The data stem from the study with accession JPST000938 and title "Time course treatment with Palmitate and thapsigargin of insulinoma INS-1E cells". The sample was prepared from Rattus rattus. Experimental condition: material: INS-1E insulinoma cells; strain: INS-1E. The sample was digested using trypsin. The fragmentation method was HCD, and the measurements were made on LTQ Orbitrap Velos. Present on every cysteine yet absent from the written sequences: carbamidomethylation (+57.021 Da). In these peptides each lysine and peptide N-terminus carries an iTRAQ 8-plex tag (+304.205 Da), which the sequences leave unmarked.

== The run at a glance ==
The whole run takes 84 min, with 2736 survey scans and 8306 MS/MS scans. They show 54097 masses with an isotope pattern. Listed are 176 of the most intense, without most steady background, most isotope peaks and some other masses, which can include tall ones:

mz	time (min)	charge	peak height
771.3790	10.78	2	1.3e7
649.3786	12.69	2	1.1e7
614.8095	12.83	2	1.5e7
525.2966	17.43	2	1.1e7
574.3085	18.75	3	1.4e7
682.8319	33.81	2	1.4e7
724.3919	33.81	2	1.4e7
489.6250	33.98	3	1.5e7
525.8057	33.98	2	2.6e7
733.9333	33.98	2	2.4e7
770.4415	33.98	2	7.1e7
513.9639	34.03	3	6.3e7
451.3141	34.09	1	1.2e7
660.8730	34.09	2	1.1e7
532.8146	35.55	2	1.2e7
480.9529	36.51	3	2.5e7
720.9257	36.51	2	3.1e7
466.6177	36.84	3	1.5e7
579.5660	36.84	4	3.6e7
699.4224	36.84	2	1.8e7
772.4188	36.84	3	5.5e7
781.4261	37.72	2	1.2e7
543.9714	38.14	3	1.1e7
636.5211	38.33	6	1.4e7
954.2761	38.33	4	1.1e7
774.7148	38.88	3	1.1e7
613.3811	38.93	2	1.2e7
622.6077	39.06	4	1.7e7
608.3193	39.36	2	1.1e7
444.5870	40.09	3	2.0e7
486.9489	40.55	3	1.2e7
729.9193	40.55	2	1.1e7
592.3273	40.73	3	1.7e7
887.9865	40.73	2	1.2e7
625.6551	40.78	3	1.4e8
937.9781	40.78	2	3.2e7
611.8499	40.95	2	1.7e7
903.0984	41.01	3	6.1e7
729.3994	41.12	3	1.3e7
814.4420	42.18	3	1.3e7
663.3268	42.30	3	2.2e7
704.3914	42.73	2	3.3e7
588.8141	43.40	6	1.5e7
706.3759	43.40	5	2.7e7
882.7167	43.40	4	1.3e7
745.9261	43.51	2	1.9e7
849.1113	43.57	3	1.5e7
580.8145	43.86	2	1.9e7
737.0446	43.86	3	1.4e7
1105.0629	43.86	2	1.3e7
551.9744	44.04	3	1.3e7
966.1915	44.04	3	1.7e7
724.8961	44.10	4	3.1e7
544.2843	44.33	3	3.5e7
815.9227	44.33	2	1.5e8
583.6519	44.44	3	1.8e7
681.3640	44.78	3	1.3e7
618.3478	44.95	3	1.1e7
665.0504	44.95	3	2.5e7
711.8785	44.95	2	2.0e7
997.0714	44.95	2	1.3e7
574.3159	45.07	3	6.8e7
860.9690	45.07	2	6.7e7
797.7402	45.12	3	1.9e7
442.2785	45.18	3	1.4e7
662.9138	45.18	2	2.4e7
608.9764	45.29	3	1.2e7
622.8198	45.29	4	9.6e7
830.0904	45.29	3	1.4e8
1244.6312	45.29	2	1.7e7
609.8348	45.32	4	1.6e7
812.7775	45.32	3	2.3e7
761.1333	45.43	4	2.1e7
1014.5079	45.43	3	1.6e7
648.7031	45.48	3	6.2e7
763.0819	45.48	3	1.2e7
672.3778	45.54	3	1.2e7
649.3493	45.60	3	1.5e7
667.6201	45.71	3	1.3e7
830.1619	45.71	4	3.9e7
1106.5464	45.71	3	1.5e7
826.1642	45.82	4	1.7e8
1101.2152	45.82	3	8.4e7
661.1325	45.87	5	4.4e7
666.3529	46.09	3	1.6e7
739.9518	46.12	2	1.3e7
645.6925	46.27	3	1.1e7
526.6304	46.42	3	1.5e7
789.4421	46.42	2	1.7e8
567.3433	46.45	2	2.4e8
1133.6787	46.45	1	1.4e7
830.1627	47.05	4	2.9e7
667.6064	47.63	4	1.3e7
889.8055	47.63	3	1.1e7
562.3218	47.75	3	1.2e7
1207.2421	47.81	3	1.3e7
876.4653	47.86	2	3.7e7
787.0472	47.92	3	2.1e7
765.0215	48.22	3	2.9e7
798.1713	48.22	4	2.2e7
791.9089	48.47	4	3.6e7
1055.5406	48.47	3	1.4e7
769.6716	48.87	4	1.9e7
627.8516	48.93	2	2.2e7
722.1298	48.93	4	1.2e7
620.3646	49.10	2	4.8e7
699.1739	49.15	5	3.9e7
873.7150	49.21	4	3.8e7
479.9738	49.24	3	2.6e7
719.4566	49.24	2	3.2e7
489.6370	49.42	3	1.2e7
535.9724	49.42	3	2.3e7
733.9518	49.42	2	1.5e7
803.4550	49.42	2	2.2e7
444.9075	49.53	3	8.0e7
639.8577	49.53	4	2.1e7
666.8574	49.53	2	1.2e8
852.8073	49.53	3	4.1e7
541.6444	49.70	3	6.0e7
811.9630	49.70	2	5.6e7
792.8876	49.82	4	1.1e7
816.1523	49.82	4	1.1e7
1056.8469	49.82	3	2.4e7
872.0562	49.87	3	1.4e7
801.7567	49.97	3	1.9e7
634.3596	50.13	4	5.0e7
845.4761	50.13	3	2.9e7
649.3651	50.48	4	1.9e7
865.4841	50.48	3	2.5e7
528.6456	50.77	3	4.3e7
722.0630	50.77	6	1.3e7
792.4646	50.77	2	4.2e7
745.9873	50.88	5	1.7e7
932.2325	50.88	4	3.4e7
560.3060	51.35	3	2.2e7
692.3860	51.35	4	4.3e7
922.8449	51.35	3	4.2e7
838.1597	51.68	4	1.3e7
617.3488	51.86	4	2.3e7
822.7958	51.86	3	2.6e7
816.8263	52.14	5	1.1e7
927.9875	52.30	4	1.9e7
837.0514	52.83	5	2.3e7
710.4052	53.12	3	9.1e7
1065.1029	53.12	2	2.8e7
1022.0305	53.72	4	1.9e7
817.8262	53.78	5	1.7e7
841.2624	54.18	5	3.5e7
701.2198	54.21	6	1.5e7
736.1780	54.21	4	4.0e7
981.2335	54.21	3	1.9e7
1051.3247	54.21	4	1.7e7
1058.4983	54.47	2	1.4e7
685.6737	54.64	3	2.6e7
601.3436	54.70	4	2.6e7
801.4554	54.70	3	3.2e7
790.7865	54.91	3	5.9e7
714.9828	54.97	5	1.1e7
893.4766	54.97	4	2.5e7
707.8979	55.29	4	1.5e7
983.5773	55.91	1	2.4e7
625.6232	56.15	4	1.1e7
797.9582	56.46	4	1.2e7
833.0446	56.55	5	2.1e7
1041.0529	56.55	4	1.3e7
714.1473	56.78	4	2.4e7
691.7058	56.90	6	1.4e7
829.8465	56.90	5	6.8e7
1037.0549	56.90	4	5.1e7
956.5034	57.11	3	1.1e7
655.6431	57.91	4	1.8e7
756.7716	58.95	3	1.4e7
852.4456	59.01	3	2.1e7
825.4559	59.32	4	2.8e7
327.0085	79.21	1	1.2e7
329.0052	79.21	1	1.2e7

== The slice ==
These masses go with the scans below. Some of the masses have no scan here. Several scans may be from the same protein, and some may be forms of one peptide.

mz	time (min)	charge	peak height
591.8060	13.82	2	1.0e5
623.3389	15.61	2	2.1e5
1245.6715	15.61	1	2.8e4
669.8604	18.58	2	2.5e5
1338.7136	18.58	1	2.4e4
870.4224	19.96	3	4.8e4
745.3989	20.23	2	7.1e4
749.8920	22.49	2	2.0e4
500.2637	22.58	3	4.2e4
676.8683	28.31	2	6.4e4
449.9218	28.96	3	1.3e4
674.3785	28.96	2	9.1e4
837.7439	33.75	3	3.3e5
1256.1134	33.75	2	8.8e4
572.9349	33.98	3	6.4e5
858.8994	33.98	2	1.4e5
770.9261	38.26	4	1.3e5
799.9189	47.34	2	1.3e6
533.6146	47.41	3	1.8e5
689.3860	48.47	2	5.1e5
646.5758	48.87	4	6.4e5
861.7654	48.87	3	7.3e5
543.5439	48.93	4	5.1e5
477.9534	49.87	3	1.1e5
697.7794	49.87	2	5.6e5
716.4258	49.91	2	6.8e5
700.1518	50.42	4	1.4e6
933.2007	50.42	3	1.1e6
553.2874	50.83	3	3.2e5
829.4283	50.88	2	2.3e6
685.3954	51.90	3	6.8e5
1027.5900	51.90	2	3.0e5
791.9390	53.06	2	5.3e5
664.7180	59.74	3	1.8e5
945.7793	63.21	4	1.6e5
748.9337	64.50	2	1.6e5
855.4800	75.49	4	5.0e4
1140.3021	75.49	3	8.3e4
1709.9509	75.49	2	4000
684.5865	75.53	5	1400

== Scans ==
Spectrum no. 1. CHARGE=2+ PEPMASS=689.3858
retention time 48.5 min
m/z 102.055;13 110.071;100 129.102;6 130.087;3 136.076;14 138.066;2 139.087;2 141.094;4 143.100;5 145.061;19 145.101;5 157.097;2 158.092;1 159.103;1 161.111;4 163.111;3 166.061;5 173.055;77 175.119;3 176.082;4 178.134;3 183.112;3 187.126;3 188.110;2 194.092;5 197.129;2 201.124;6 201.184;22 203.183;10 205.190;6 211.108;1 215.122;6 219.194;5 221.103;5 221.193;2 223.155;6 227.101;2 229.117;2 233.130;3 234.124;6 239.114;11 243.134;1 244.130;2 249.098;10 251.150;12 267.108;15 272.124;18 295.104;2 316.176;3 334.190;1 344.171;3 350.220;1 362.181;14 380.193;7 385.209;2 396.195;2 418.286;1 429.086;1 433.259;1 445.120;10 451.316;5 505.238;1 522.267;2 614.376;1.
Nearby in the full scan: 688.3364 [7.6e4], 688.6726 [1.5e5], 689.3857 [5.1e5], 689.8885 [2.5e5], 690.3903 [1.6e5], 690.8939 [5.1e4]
Identified fragments: no assignments
Sequence: none found

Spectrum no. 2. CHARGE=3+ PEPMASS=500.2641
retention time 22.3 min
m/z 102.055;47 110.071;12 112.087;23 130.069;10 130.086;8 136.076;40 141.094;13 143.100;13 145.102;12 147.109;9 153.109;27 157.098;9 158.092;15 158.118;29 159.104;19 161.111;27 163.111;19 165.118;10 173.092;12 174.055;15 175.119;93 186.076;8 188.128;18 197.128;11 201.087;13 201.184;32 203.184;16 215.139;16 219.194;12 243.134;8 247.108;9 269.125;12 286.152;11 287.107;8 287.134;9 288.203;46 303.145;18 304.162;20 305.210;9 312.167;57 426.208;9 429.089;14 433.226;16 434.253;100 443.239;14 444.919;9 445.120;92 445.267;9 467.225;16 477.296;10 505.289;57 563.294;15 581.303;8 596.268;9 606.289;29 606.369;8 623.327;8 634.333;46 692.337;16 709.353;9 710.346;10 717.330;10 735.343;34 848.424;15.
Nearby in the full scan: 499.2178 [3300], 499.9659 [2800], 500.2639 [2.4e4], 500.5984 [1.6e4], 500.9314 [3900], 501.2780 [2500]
Identified fragments: 175.119 y1 | 304.162 y2 | 623.327 y4 | 312.167 y4++ | 433.226 y6++ | 434.253 b1 | 505.289 b2 | 634.333 b3 | 158.092 y1-NH3 | 286.152 y2-H2O | 287.134 y2-NH3 | 443.239 y3-NH3 | 606.289 y4-NH3 | 735.343 y5-NH3 | 848.424 y6-NH3 | 477.296 a2 | 173.092 int(AE-CO) | 201.087 int(AE) | 215.139 int(EI-CO) | 243.134 int(EI) | 102.055 imm E | 112.087 imm R-NH3 | 136.076 imm Y | 305.210 whole tag
Sequence: EAEIEYRER, probability 0.99
From: Proton-coupled zinc antiporter SLC30A9, mitochondrial (Slc30a9, A0A8I5ZUD8, Rattus norvegicus)

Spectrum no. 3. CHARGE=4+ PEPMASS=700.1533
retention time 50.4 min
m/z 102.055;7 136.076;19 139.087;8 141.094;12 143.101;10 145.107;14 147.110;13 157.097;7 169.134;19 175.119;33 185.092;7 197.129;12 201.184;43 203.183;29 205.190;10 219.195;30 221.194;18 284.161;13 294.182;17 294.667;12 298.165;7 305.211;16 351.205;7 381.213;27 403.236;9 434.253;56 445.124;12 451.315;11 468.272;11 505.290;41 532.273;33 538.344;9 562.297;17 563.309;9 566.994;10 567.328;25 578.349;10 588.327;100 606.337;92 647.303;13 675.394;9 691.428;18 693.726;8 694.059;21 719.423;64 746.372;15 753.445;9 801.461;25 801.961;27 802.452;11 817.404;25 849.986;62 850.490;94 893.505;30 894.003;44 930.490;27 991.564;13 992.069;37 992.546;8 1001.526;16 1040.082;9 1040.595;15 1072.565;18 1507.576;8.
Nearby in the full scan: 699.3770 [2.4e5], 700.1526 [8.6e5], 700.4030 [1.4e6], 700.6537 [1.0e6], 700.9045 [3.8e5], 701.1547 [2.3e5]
Identified fragments: 175.119 y1 | 403.236 y3 | 532.273 y4 | 647.303 y5 | 746.372 y6 | 817.404 y7 | 930.490 y8 | 1001.526 y9 | 1072.565 y10 | 801.461 y12++ | 849.986 y13++ | 566.994 y13+++ | 893.505 y14++ | 991.564 y16++ | 1040.082 y17++ | 693.726 y17+++ | 434.253 b1 | 505.290 b2 | 606.337 b3 | 719.423 b4 | 588.327 b3-H2O | 578.349 a3 | 691.428 a4 | 157.097 int(SP-CO) | 169.134 int(PV-CO) | 185.092 int(SP) | 197.129 int(PV) | 284.161 int(PVS) | 294.182 int(PPV) | 381.213 int(PPVS) | 102.055 imm E | 305.211 whole tag | 694.059 y17+++ isotope | 801.961 y12++ isotope | 802.452 y12++ 2nd isotope | 850.490 y13++ isotope | 894.003 y14++ isotope | 1040.595 y17++ isotope
Sequence: EATLPPVSPPKAALAVDEVER, probability 0.99
From: Eukaryotic translation initiation factor 4 gamma 1 (Eif4g1, D3ZU13, Rattus norvegicus)

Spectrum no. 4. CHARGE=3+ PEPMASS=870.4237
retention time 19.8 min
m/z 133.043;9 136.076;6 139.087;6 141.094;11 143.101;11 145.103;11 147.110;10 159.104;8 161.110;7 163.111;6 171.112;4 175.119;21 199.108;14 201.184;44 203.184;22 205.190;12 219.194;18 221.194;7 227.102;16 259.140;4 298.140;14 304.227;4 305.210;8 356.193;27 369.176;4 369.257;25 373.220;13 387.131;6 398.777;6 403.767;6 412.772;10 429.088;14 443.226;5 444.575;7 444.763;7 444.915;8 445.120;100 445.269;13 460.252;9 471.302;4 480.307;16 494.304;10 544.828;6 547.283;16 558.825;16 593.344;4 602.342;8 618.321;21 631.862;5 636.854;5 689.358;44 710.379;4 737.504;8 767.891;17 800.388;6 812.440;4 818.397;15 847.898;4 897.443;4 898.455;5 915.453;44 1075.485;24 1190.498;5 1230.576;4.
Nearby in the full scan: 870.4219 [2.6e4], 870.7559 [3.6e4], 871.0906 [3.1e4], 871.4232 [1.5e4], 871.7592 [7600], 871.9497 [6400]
Identified fragments: 175.119 y1 | 373.220 y3 | 460.252 y4 | 547.283 y5 | 618.321 y6 | 689.358 y7 | 818.397 y8 | 915.453 y9 | 1075.485 y10 | 1190.498 y11 | 737.504 b1 | 369.257 b1++ | 412.772 b2++ | 494.304 b3++ | 558.825 b4++ | 602.342 b5++ | 710.379 b7++ | 767.891 b8++ | 847.898 b9++ | 259.140 y2-NH3 | 356.193 y3-NH3 | 443.226 y4-NH3 | 800.388 y8-H2O | 897.443 y9-H2O | 403.767 b2-H2O++ | 593.344 b5-H2O++ | 636.854 b6-H2O++ | 171.112 int(PT-CO) | 199.108 int(PT) | 227.102 int(PE) | 298.140 int(PEA) | 369.176 int(PEAA) | 387.131 int(CPE) | 133.043 imm C(cam) | 136.076 imm Y | 305.210 whole tag
Sequence: KSYESSEDCPEAASSPTR, probability 0.99
From: RNA demethylase ALKBH5 (Alkbh5, D3ZKD3, Rattus norvegicus)

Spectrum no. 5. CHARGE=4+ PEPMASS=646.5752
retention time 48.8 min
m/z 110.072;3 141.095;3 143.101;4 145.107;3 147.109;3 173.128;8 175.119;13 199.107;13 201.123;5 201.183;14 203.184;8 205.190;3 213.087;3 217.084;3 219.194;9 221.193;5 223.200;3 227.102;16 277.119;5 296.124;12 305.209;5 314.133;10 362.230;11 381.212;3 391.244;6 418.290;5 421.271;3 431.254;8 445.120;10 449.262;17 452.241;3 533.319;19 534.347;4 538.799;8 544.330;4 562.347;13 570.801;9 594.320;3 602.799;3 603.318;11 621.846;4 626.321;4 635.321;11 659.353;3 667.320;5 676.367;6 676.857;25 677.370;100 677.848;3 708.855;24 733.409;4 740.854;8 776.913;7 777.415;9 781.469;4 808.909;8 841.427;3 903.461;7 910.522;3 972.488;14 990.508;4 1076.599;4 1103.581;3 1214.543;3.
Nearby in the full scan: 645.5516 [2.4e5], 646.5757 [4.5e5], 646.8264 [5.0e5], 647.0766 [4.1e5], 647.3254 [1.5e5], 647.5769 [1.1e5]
Identified fragments: 175.119 y1 | 781.469 y4 | 391.244 y4++ | 910.522 y5 | 602.799 y7++ | 667.320 y8++ | 740.854 y9++ | 362.230 b1 | 449.262 b2 | 562.347 b3 | 677.370 b4 | 903.461 b6 | 990.508 b7 | 1103.581 b8 | 570.801 y7-CH4SO++ | 635.321 y8-CH4SO++ | 708.855 y9-CH4SO++ | 431.254 b2-H2O | 544.330 b3-H2O | 659.353 b4-H2O | 972.488 b7-H2O | 421.271 a2 | 534.347 a3 | 173.128 int(SL-CO) | 199.107 int(PE-CO) | 201.123 int(SL) | 213.087 int(DP) | 217.084 int(ES) | 227.102 int(PE) | 277.119 int(FE) | 296.124 int(PES-H2O) | 314.133 int(PES) | 305.209 whole tag
Sequence: GSLDPESIFEM(ox)M(ox)ESSKR, probability 0.99
From: Ribosomal RNA-processing protein 42 (Exosc7, A0A8I5ZNY7, Rattus norvegicus)

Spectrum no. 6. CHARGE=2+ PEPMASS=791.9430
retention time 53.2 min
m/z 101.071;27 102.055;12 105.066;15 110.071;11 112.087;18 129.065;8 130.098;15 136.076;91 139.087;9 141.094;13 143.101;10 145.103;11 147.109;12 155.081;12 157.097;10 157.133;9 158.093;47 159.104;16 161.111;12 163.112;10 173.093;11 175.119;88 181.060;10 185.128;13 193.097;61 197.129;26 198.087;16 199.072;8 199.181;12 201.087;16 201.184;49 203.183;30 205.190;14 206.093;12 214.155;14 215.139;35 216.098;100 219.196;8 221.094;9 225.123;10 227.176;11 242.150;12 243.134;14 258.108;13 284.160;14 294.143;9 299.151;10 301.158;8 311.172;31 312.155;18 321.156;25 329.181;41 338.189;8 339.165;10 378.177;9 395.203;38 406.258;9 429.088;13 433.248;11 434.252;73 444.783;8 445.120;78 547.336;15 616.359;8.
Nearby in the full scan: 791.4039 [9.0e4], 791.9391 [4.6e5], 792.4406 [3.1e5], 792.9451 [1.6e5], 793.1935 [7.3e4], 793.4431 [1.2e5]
Identified fragments: 175.119 y1 | 338.189 y2 | 395.203 y3 | 434.252 b1 | 547.336 b2 | 158.093 y1-NH3 | 321.156 y2-NH3 | 378.177 y3-NH3 | 616.359 b3-H2O | 406.258 a1 | 258.108 int(AEG) | 311.172 int(ISQ-H2O) | 329.181 int(ISQ) | 101.071 imm Q | 102.055 imm E | 112.087 imm R-NH3 | 136.076 imm Y
Sequence: EISQLIAEGYR, probability 0.98
From: DNA repair protein SWI5 homolog (Swi5, Q63ZV7, Rattus norvegicus)

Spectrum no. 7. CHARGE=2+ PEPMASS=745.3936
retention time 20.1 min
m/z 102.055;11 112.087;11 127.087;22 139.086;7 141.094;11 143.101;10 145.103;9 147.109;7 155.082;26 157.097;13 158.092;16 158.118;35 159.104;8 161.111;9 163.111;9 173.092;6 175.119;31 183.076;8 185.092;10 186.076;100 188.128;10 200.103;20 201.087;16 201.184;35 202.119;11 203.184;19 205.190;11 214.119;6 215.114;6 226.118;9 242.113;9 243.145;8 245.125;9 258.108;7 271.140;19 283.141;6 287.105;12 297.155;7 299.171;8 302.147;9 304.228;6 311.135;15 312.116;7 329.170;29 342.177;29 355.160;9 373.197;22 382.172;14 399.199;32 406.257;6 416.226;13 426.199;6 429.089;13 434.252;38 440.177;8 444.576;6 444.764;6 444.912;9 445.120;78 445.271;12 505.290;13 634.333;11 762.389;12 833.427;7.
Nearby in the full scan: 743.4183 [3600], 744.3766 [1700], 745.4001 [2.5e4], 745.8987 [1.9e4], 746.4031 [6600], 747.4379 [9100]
Identified fragments: 175.119 y1 | 416.226 y4 | 434.252 b1 | 505.290 b2 | 634.333 b3 | 762.389 b5 | 833.427 b6 | 158.092 y1-NH3 | 245.125 y2-NH3 | 342.177 y3-NH3 | 399.199 y4-NH3 | 406.257 a1 | 200.103 int(AGA) | 214.119 int(AAA) | 242.113 int(GPS) | 258.108 int(EAG) | 271.140 int(AGAA) | 299.171 int(AAVG) | 102.055 imm E | 112.087 imm R-NH3
Sequence: EAEAGAAAVGPSR, probability 0.90
From: Vacuolar protein sorting-associated protein 18 homolog (Vps18, F7F0E9, Rattus norvegicus)

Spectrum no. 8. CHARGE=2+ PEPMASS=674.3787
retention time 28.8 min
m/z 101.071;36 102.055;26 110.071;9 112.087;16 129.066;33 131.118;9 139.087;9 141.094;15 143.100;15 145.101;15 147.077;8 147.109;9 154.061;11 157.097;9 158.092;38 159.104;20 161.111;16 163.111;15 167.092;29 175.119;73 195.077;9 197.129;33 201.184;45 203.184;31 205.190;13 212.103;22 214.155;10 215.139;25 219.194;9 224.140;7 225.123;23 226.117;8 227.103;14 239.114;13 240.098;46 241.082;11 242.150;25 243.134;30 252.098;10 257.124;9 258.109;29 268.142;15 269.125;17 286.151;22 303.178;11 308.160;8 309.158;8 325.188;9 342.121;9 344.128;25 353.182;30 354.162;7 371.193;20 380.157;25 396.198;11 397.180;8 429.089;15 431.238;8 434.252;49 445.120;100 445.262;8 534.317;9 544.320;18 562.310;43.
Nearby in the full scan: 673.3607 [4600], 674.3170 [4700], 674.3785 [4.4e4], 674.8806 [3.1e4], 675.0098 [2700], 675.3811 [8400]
Identified fragments: 175.119 y1 | 303.178 y2 | 431.238 y3 | 544.320 y4 | 434.252 b1 | 562.310 b2 | 158.092 y1-NH3 | 286.151 y2-NH3 | 534.317 a2 | 353.182 int(QLE-H2O) | 371.193 int(QLE) | 101.071 imm Q | 102.055 imm E | 112.087 imm R-NH3
Sequence: EQLELQQR, probability 0.99
From: Mitotic arrest deficient 1 like 1 (Mad1l1, A0A8I6A596, Rattus norvegicus)

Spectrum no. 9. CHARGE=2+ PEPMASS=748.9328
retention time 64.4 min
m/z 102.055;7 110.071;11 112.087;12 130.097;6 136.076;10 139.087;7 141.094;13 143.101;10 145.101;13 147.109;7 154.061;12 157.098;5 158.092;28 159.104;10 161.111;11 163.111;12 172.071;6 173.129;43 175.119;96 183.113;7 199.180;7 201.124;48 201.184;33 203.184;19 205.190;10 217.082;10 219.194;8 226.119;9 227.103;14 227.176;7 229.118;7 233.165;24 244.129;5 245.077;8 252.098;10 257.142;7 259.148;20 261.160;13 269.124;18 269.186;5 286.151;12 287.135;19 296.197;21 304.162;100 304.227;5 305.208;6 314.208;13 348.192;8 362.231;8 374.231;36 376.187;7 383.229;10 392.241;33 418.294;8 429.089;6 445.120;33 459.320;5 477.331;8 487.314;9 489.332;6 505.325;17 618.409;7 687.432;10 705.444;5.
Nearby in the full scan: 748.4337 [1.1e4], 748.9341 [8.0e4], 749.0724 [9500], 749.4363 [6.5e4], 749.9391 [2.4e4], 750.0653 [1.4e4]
Identified fragments: 175.119 y1 | 304.162 y2 | 392.241 b1 | 505.325 b2 | 618.409 b3 | 705.444 b4 | 158.092 y1-NH3 | 286.151 y2-H2O | 287.135 y2-NH3 | 487.314 b2-H2O | 687.432 b4-H2O | 477.331 a2 | 296.197 int(LLS-H2O) | 314.208 int(LLS) | 348.192 int(SLF) | 376.187 int(FLD) | 102.055 imm E | 112.087 imm R-NH3 | 305.208 whole tag
Sequence: SLLSLFLDER, probability 0.99
From: dolichol kinase (Dolk, D3ZLM6, Rattus norvegicus)

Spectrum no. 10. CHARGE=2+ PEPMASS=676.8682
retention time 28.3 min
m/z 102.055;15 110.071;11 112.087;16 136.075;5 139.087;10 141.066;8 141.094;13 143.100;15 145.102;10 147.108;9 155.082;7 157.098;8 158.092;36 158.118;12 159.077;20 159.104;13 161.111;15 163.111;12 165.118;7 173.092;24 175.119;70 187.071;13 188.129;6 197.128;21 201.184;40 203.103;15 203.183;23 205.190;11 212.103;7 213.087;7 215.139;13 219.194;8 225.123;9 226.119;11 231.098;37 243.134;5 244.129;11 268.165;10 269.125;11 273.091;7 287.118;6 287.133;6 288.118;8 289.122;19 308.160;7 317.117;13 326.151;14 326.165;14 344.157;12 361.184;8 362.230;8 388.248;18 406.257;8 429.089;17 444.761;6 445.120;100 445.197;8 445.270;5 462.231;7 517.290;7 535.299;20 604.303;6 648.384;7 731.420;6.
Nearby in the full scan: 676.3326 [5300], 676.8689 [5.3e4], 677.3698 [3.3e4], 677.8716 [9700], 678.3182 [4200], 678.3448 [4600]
Identified fragments: 175.119 y1 | 361.184 y3 | 462.231 y4 | 604.303 y6 | 406.257 b1 | 535.299 b2 | 648.384 b3 | 158.092 y1-NH3 | 287.133 y2-NH3 | 344.157 y3-NH3 | 445.197 y4-NH3 | 517.290 b2-H2O | 731.420 b4-H2O | 226.119 int(TAA-H2O) | 244.129 int(TAA) | 288.118 int(TGE) | 102.055 imm E | 112.087 imm R-NH3
Sequence: TELTAATGER, probability 0.99
From: Disco-interacting protein 2 homolog B (Dip2b, A0ABK0M0J6, Rattus norvegicus)

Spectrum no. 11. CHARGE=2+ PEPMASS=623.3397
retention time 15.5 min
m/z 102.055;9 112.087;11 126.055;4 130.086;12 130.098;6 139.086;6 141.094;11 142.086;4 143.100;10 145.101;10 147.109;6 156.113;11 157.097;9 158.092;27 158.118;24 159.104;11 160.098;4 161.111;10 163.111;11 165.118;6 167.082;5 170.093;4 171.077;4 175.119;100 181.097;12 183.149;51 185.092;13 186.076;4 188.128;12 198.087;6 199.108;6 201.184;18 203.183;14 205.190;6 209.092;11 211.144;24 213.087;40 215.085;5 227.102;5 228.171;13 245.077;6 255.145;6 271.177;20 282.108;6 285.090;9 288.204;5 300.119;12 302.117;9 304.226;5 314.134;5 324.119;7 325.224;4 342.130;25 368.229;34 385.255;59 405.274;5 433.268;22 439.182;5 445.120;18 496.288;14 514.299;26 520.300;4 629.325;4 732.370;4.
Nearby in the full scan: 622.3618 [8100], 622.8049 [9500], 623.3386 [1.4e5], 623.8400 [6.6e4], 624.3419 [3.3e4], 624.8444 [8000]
Identified fragments: 175.119 y1 | 288.204 y2 | 385.255 y3 | 514.299 y4 | 629.325 y5 | 433.268 b1 | 520.300 b2 | 158.092 y1-NH3 | 271.177 y2-NH3 | 368.229 y3-NH3 | 496.288 y4-H2O | 405.274 a1 | 282.108 int(SPD-H2O) | 300.119 int(SPD) | 324.119 int(PDE-H2O) | 342.130 int(PDE) | 439.182 int(PDEP) | 102.055 imm E | 112.087 imm R-NH3
Sequence: QSPDEPLR, probability 0.99
From: TAR DNA-binding protein 43 (Tardbp, A0A8I6GLU8, Rattus norvegicus)

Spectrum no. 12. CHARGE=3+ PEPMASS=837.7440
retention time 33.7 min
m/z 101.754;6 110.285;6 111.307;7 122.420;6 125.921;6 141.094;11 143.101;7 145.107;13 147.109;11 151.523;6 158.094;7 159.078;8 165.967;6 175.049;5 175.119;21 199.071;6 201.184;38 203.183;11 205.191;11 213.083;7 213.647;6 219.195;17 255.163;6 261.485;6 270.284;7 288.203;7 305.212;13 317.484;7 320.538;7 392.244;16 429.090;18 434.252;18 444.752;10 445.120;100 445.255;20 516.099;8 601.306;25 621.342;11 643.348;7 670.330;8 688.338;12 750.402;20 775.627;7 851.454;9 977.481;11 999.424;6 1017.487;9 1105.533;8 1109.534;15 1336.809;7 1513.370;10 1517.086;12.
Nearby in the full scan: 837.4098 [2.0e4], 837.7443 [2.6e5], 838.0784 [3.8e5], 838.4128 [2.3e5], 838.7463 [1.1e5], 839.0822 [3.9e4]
Identified fragments: 175.119 y1 | 601.306 y6 | 688.338 y7 | 1017.487 y10 | 392.244 b1 | 621.342 b4 | 750.402 b5 | 851.454 b6 | 1109.534 b9 | 158.094 y1-NH3 | 670.330 y7-H2O | 977.481 b8-H2O | 305.212 whole tag
Sequence: SAGTETGSNINASSELSPSAGNR, probability 0.90
From: Sister chromatid cohesion protein PDS5 homolog A (Pds5a, A4L9P7, Rattus norvegicus)

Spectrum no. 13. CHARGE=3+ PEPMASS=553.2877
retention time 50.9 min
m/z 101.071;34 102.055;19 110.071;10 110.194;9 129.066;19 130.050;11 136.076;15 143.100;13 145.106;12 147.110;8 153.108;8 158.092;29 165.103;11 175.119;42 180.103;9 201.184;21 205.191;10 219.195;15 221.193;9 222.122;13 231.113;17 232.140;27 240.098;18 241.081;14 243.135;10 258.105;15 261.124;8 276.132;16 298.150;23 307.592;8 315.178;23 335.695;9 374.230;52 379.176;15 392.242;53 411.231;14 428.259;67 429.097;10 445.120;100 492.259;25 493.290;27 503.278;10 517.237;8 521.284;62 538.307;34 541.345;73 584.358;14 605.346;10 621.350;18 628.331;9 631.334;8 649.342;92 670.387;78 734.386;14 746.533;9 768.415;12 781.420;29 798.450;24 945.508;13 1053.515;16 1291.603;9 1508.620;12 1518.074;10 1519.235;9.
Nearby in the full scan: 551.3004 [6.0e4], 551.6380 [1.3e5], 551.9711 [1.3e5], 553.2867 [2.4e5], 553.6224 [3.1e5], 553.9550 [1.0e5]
Identified fragments: 175.119 y1 | 232.140 y2 | 379.176 y3 | 492.259 y4 | 605.346 y5 | 734.386 y6 | 392.242 b1 | 521.284 b2 | 649.342 b3 | 1053.515 b6 | 158.092 y1-NH3 | 315.178 y3-CH4SO | 428.259 y4-CH4SO | 541.345 y5-CH4SO | 670.387 y6-CH4SO | 798.450 y7-CH4SO | 945.508 y8-CH4SO | 503.278 b2-H2O | 631.334 b3-H2O | 493.290 a2 | 621.350 a3 | 101.071 imm Q | 102.055 imm E
Sequence: SEQFQEILM(ox)GR, probability 0.99
From: Guanylyl cyclase C (Gucy2c, P23897, Rattus norvegicus)

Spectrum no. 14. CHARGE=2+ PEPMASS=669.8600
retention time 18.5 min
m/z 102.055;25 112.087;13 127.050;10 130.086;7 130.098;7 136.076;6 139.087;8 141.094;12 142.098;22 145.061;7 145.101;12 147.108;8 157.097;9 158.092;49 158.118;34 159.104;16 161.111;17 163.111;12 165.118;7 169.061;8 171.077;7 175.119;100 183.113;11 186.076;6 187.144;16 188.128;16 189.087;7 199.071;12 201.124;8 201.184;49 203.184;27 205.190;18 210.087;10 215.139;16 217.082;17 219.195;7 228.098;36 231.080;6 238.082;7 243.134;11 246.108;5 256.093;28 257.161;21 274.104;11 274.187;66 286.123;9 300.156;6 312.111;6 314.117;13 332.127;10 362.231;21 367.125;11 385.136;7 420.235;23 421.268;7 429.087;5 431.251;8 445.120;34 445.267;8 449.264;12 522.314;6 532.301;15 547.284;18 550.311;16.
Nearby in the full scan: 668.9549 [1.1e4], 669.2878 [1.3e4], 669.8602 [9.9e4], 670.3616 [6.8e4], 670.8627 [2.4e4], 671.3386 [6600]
Identified fragments: 175.119 y1 | 274.187 y2 | 547.284 y5 | 362.231 b1 | 449.264 b2 | 550.311 b3 | 158.092 y1-NH3 | 257.161 y2-NH3 | 431.251 b2-H2O | 532.301 b3-H2O | 421.268 a2 | 522.314 a3 | 256.093 int(EGS-H2O) | 274.104 int(EGS) | 300.156 int(LEG) | 102.055 imm E | 112.087 imm R-NH3
Sequence: GSTLEGSEVR, probability 0.99
From: Eukaryotic translation initiation factor 2D (Eif2d, Q5PPG7, Rattus norvegicus)

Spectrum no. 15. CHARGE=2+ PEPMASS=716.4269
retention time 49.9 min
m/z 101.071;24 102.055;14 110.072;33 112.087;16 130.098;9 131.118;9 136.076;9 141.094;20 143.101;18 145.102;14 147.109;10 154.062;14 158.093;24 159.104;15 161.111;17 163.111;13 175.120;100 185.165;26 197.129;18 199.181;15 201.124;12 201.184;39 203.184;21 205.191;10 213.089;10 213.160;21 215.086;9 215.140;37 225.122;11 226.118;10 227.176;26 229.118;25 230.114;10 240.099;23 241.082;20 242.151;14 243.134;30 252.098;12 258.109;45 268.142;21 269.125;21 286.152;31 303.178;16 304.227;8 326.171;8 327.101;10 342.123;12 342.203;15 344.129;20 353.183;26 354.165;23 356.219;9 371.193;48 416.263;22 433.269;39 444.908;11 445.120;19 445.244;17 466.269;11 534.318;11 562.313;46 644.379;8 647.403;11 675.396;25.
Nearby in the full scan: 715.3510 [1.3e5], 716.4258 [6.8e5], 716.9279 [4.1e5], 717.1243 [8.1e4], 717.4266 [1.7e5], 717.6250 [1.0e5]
Identified fragments: 175.120 y1 | 303.178 y2 | 416.263 y3 | 644.379 y5 | 433.269 b1 | 562.313 b2 | 675.396 b3 | 158.093 y1-NH3 | 286.152 y2-NH3 | 534.318 a2 | 647.403 a3 | 342.203 int(LVE) | 353.183 int(EIQ-H2O) | 356.219 int(ELL) | 371.193 int(EIQ) | 101.071 imm Q | 102.055 imm E | 112.087 imm R-NH3
Sequence: QELLVEIQR, probability 0.99
From: Cytohesin-2 (Cyth2, P63035, Rattus norvegicus)

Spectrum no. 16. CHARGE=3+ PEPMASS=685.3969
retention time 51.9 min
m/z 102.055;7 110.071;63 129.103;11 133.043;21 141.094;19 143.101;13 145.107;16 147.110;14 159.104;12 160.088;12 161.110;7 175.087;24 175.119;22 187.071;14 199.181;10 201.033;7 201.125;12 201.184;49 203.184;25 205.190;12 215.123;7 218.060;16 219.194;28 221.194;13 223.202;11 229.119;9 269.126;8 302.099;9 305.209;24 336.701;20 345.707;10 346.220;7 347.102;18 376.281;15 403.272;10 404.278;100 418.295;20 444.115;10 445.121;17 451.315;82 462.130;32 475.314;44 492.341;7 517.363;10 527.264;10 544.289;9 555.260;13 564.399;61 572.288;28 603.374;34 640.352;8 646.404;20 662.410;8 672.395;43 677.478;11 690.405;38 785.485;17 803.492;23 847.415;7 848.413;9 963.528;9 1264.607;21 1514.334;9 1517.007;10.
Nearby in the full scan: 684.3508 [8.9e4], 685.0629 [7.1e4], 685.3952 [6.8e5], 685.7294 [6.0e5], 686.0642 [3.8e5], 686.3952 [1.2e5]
Identified fragments: 451.315 y1 | 564.399 y2 | 677.478 y3 | 404.278 b1 | 475.314 b2 | 603.374 b3 | 690.405 b4 | 803.492 b5 | 1264.607 b9 | 672.395 b4-H2O | 785.485 b5-H2O | 376.281 a1 | 662.410 a4 | 302.099 int(GED) | 347.102 int(CGE) | 462.130 int(CGED) | 102.055 imm E | 133.043 imm C(cam) | 305.209 whole tag
Sequence: VAQSLCGEDLIIK, probability 0.99
From: TAR DNA-binding protein 43 (Tardbp, A0A8I6GLU8, Rattus norvegicus)

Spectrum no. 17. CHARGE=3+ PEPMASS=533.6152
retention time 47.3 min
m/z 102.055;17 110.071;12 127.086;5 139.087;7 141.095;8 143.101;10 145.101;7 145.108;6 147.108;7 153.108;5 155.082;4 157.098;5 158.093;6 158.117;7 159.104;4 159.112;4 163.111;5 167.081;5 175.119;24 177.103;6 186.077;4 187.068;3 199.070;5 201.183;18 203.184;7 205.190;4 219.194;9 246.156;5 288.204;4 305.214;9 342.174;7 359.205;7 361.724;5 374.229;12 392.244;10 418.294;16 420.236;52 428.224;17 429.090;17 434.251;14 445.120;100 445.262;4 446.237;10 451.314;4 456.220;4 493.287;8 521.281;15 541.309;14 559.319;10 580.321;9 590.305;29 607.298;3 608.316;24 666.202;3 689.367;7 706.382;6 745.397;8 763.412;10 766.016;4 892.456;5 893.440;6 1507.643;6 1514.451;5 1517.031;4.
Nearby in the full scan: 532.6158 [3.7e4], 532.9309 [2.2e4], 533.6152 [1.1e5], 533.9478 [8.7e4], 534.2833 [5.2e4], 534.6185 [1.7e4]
Identified fragments: 175.119 y1 | 359.205 y3 | 446.237 y4 | 559.319 y5 | 706.382 y6 | 763.412 y7 | 892.456 y8 | 392.244 b1 | 521.281 b2 | 608.316 b3 | 893.440 b6 | 158.093 y1-NH3 | 342.174 y3-NH3 | 428.224 y4-H2O | 541.309 y5-H2O | 745.397 y7-H2O | 590.305 b3-H2O | 689.367 b4-H2O | 493.287 a2 | 580.321 a3 | 102.055 imm E | 305.214 whole tag
Sequence: SESVEGFLSPSR, probability 0.99
From: Calmodulin-regulated spectrin-associated protein 2 (Camsap2, D4AEC2, Rattus norvegicus)

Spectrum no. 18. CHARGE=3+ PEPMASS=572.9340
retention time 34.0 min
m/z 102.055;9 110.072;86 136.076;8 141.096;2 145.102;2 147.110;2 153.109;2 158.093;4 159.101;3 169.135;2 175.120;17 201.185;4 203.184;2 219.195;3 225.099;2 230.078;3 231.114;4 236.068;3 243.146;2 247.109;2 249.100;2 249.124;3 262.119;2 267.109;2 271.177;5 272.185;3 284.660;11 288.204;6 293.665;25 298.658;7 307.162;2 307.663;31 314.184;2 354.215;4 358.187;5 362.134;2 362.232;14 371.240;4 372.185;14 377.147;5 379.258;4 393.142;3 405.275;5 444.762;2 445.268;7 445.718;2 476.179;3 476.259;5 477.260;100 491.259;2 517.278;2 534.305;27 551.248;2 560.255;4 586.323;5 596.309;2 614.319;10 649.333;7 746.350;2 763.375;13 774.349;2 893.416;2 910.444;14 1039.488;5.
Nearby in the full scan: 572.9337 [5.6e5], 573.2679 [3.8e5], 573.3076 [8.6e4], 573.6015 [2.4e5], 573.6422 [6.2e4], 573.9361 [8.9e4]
Identified fragments: 175.120 y1 | 288.204 y2 | 362.232 b1 | 477.260 b2 | 614.319 b3 | 307.663 b3++ | 372.185 b4++ | 445.718 b5++ | 560.255 b7++ | 158.093 y1-NH3 | 271.177 y2-NH3 | 371.240 y3-CH4SO | 534.305 y4-CH4SO | 649.333 y5-CH4SO | 763.375 y6-CH4SO | 910.444 y7-CH4SO | 1039.488 y8-CH4SO | 596.309 b3-H2O | 298.658 b3-H2O++ | 551.248 b7-H2O++ | 586.323 a3 | 230.078 int(ND) | 249.100 int(HE-H2O) | 262.119 int(FN) | 267.109 int(HE) | 377.147 int(FND) | 393.142 int(NDY) | 102.055 imm E | 110.072 imm H | 136.076 imm Y
Sequence: GDHEFNDYM(ox)IR, probability 0.99
From: Cap-specific mRNA (nucleoside-2'-O-)-methyltransferase 1 (Cmtr1, Q5U2Z5, Rattus norvegicus)

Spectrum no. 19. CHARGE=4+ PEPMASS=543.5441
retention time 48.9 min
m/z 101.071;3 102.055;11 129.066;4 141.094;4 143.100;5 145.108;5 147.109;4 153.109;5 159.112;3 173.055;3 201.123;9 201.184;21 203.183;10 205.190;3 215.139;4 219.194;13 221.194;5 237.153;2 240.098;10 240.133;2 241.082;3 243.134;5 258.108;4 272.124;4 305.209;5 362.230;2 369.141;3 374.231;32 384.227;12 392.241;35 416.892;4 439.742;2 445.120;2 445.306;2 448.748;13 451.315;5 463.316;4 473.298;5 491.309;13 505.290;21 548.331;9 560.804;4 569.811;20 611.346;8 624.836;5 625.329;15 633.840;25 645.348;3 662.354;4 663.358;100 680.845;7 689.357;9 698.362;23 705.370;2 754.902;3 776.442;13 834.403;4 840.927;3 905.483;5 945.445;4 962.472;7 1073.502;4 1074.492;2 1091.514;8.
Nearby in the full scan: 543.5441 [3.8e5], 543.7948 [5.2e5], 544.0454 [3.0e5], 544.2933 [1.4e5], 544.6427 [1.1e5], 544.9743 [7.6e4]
Identified fragments: 451.315 y1 | 611.346 y2 | 384.227 y3++ | 448.748 y4++ | 505.290 y5++ | 569.811 y6++ | 633.840 y7++ | 698.362 y8++ | 754.902 y9++ | 840.927 y11++ | 392.241 b1 | 491.309 b2 | 548.331 b3 | 663.358 b4 | 776.442 b5 | 905.483 b6 | 439.742 y4-H2O++ | 560.804 y6-H2O++ | 624.836 y7-H2O++ | 625.329 y7-NH3++ | 689.357 y8-H2O++ | 473.298 b2-H2O | 645.348 b4-H2O | 463.316 a2 | 173.055 int(GD) | 215.139 int(IE-CO) | 240.098 int(EQ-H2O) | 243.134 int(IE) | 258.108 int(EQ) | 272.124 int(VGD) | 101.071 imm Q | 102.055 imm E | 305.209 whole tag
Sequence: SVGDIEQELERCK, probability 0.99
From: Breakpoint cluster region protein (Bcr, F1LXF1, Rattus norvegicus)

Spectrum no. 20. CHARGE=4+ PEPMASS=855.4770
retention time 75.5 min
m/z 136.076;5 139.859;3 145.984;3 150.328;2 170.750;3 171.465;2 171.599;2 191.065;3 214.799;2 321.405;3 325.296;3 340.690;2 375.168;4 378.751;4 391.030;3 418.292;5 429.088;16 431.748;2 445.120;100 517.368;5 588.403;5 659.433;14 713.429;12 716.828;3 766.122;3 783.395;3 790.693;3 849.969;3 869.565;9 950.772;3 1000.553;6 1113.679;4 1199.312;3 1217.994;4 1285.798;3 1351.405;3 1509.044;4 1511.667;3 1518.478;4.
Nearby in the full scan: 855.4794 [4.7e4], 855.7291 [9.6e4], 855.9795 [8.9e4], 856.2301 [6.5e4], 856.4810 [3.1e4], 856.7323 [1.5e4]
Identified fragments: 713.429 y6 | 1000.553 y9 | 1113.679 y10 | 418.292 b1 | 517.368 b2 | 588.403 b3 | 659.433 b4 | 869.565 b6 | 375.168 int(PGYG) | 136.076 imm Y
Sequence: LVAAPLFELYDNAPGYGPIISSLPQLLSR, probability 0.90
From: Cleavage and polyadenylation specificity factor subunit 5 (Nudt21, Q4KM65, Rattus norvegicus)

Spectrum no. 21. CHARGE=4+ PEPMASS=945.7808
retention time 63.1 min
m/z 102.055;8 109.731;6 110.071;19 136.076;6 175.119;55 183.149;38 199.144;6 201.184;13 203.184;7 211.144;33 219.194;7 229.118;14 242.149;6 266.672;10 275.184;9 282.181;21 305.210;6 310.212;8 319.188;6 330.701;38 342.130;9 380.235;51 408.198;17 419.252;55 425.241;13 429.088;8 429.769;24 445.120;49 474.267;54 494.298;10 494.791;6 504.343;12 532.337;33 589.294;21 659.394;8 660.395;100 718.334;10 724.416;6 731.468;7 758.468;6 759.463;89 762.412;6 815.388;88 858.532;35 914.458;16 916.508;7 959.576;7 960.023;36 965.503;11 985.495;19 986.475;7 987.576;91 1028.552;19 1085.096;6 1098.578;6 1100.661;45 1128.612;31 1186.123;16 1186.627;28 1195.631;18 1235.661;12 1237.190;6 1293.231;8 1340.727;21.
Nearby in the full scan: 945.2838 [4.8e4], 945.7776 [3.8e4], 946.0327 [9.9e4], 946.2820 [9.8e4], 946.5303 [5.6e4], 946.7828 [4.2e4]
Identified fragments: 175.119 y1 | 474.267 y4 | 589.294 y5 | 718.334 y6 | 815.388 y7 | 408.198 y7++ | 914.458 y8 | 985.495 y9 | 1098.578 y10 | 1195.631 y11 | 960.023 y17++ | 1028.552 y18++ | 1085.096 y19++ | 1128.612 y20++ | 1186.123 y21++ | 1235.661 y22++ | 1340.727 y24++ | 419.252 b1 | 532.337 b2 | 660.395 b3 | 759.463 b4 | 858.532 b5 | 987.576 b6 | 1100.661 b7 | 1293.231 b20++ | 504.343 a2 | 731.468 a4 | 959.576 a6 | 183.149 int(LP-CO) | 199.144 int(VV) | 211.144 int(LP) | 229.118 int(VE) | 242.149 int(IQ) | 282.181 int(PLA) | 310.212 int(PIV) | 342.130 int(PED) | 425.241 int(PIVD) | 724.416 int(PRPPYL) | 102.055 imm E | 110.071 imm H | 136.076 imm Y | 305.210 whole tag | 1186.627 y21++ isotope
Sequence: NIQVVELPIVDSLHPRPPYLPLAVPEDLADR, probability 0.99
From: Alpha-(1,6)-fucosyltransferase (Fut8, Q6EV76, Rattus norvegicus)

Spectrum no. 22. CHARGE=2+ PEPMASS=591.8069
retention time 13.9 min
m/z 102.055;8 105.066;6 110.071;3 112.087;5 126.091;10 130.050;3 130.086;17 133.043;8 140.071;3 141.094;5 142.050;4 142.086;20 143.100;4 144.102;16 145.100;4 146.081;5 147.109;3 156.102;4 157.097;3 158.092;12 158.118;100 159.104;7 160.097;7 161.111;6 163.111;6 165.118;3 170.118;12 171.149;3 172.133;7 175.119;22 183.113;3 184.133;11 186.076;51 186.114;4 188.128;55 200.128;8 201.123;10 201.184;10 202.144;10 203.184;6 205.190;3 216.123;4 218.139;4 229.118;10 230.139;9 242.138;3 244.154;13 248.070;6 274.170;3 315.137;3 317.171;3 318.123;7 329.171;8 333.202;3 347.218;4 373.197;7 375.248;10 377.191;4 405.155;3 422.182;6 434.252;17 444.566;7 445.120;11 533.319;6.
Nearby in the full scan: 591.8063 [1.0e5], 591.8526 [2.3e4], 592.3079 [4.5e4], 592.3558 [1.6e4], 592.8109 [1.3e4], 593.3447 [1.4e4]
Identified fragments: 175.119 y1 | 422.182 y3 | 434.252 b1 | 533.319 b2 | 158.092 y1-NH3 | 318.123 y2-NH3 | 405.155 y3-NH3 | 102.055 imm E | 112.087 imm R-NH3 | 133.043 imm C(cam)
Sequence: EVVESCR, probability 0.90
From: UDP-glucose 6-dehydrogenase (Ugdh, A6JDD9, Rattus norvegicus)

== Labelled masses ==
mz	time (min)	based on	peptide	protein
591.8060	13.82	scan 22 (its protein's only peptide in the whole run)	EVVESCR	Ugdh (rests on one peptide)
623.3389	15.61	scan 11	QSPDEPLR	Tardbp
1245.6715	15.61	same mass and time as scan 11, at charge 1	QSPDEPLR	Tardbp
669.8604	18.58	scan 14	GSTLEGSEVR	Eif2d
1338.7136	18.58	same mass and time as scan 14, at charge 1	GSTLEGSEVR	Eif2d
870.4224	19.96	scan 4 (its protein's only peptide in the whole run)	KSYESSEDCPEAASSPTR	Alkbh5 (rests on one peptide)
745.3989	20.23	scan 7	EAEAGAAAVGPSR	Vps18
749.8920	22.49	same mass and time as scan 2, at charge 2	EAEIEYRER	Slc30a9
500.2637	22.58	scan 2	EAEIEYRER	Slc30a9
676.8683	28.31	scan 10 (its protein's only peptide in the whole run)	TELTAATGER	Dip2b (rests on one peptide)
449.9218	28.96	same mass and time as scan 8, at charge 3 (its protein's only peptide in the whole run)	EQLELQQR	Mad1l1 (rests on one peptide)
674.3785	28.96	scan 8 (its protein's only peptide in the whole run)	EQLELQQR	Mad1l1 (rests on one peptide)
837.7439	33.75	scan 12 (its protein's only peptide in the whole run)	SAGTETGSNINASSELSPSAGNR	Pds5a (rests on one peptide)
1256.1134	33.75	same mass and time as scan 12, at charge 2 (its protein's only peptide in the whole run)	SAGTETGSNINASSELSPSAGNR	Pds5a (rests on one peptide)
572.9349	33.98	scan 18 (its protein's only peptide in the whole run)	GDHEFNDYM(ox)IR	Cmtr1 (rests on one peptide)
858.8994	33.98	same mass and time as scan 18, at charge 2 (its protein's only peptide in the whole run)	GDHEFNDYM(ox)IR	Cmtr1 (rests on one peptide)
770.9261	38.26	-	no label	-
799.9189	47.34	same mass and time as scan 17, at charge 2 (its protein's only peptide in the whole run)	SESVEGFLSPSR	Camsap2 (rests on one peptide)
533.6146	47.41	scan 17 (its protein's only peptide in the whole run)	SESVEGFLSPSR	Camsap2 (rests on one peptide)
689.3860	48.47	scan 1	no label	-
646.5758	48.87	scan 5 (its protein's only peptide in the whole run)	GSLDPESIFEM(ox)M(ox)ESSKR	Exosc7 (rests on one peptide)
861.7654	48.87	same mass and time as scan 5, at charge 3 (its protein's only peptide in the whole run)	GSLDPESIFEM(ox)M(ox)ESSKR	Exosc7 (rests on one peptide)
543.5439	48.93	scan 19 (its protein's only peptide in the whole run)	SVGDIEQELERCK	Bcr (rests on one peptide)
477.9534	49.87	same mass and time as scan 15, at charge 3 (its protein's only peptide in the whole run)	QELLVEIQR	Cyth2 (rests on one peptide)
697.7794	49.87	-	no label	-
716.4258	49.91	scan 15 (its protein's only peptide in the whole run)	QELLVEIQR	Cyth2 (rests on one peptide)
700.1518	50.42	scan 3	EATLPPVSPPKAALAVDEVER	Eif4g1
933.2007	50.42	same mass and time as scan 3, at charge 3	EATLPPVSPPKAALAVDEVER	Eif4g1
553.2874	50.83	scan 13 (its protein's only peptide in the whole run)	SEQFQEILM(ox)GR	Gucy2c (rests on one peptide)
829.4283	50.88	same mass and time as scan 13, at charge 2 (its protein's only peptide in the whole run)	SEQFQEILM(ox)GR	Gucy2c (rests on one peptide)
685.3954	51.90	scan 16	VAQSLCGEDLIIK	Tardbp
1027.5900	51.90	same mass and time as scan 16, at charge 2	VAQSLCGEDLIIK	Tardbp
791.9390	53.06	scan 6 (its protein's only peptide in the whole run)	EISQLIAEGYR	Swi5 (rests on one peptide)
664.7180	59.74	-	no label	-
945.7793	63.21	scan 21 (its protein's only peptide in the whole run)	NIQVVELPIVDSLHPRPPYLPLAVPEDLADR	Fut8 (rests on one peptide)
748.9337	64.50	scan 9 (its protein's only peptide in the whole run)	SLLSLFLDER	Dolk (rests on one peptide)
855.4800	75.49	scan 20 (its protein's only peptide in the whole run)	LVAAPLFELYDNAPGYGPIISSLPQLLSR	Nudt21 (rests on one peptide)
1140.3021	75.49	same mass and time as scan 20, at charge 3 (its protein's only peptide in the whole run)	LVAAPLFELYDNAPGYGPIISSLPQLLSR	Nudt21 (rests on one peptide)
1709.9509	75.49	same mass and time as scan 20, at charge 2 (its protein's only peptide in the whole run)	LVAAPLFELYDNAPGYGPIISSLPQLLSR	Nudt21 (rests on one peptide)
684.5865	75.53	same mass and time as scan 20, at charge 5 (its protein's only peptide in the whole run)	LVAAPLFELYDNAPGYGPIISSLPQLLSR	Nudt21 (rests on one peptide)

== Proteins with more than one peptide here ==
- Scans 11 and 16: 2 peptides of TAR DNA-binding protein 43 (Tardbp, A0A8I6GLU8, Rattus norvegicus). These scans cover residues 182-189 and 239-251 of its 414 residues.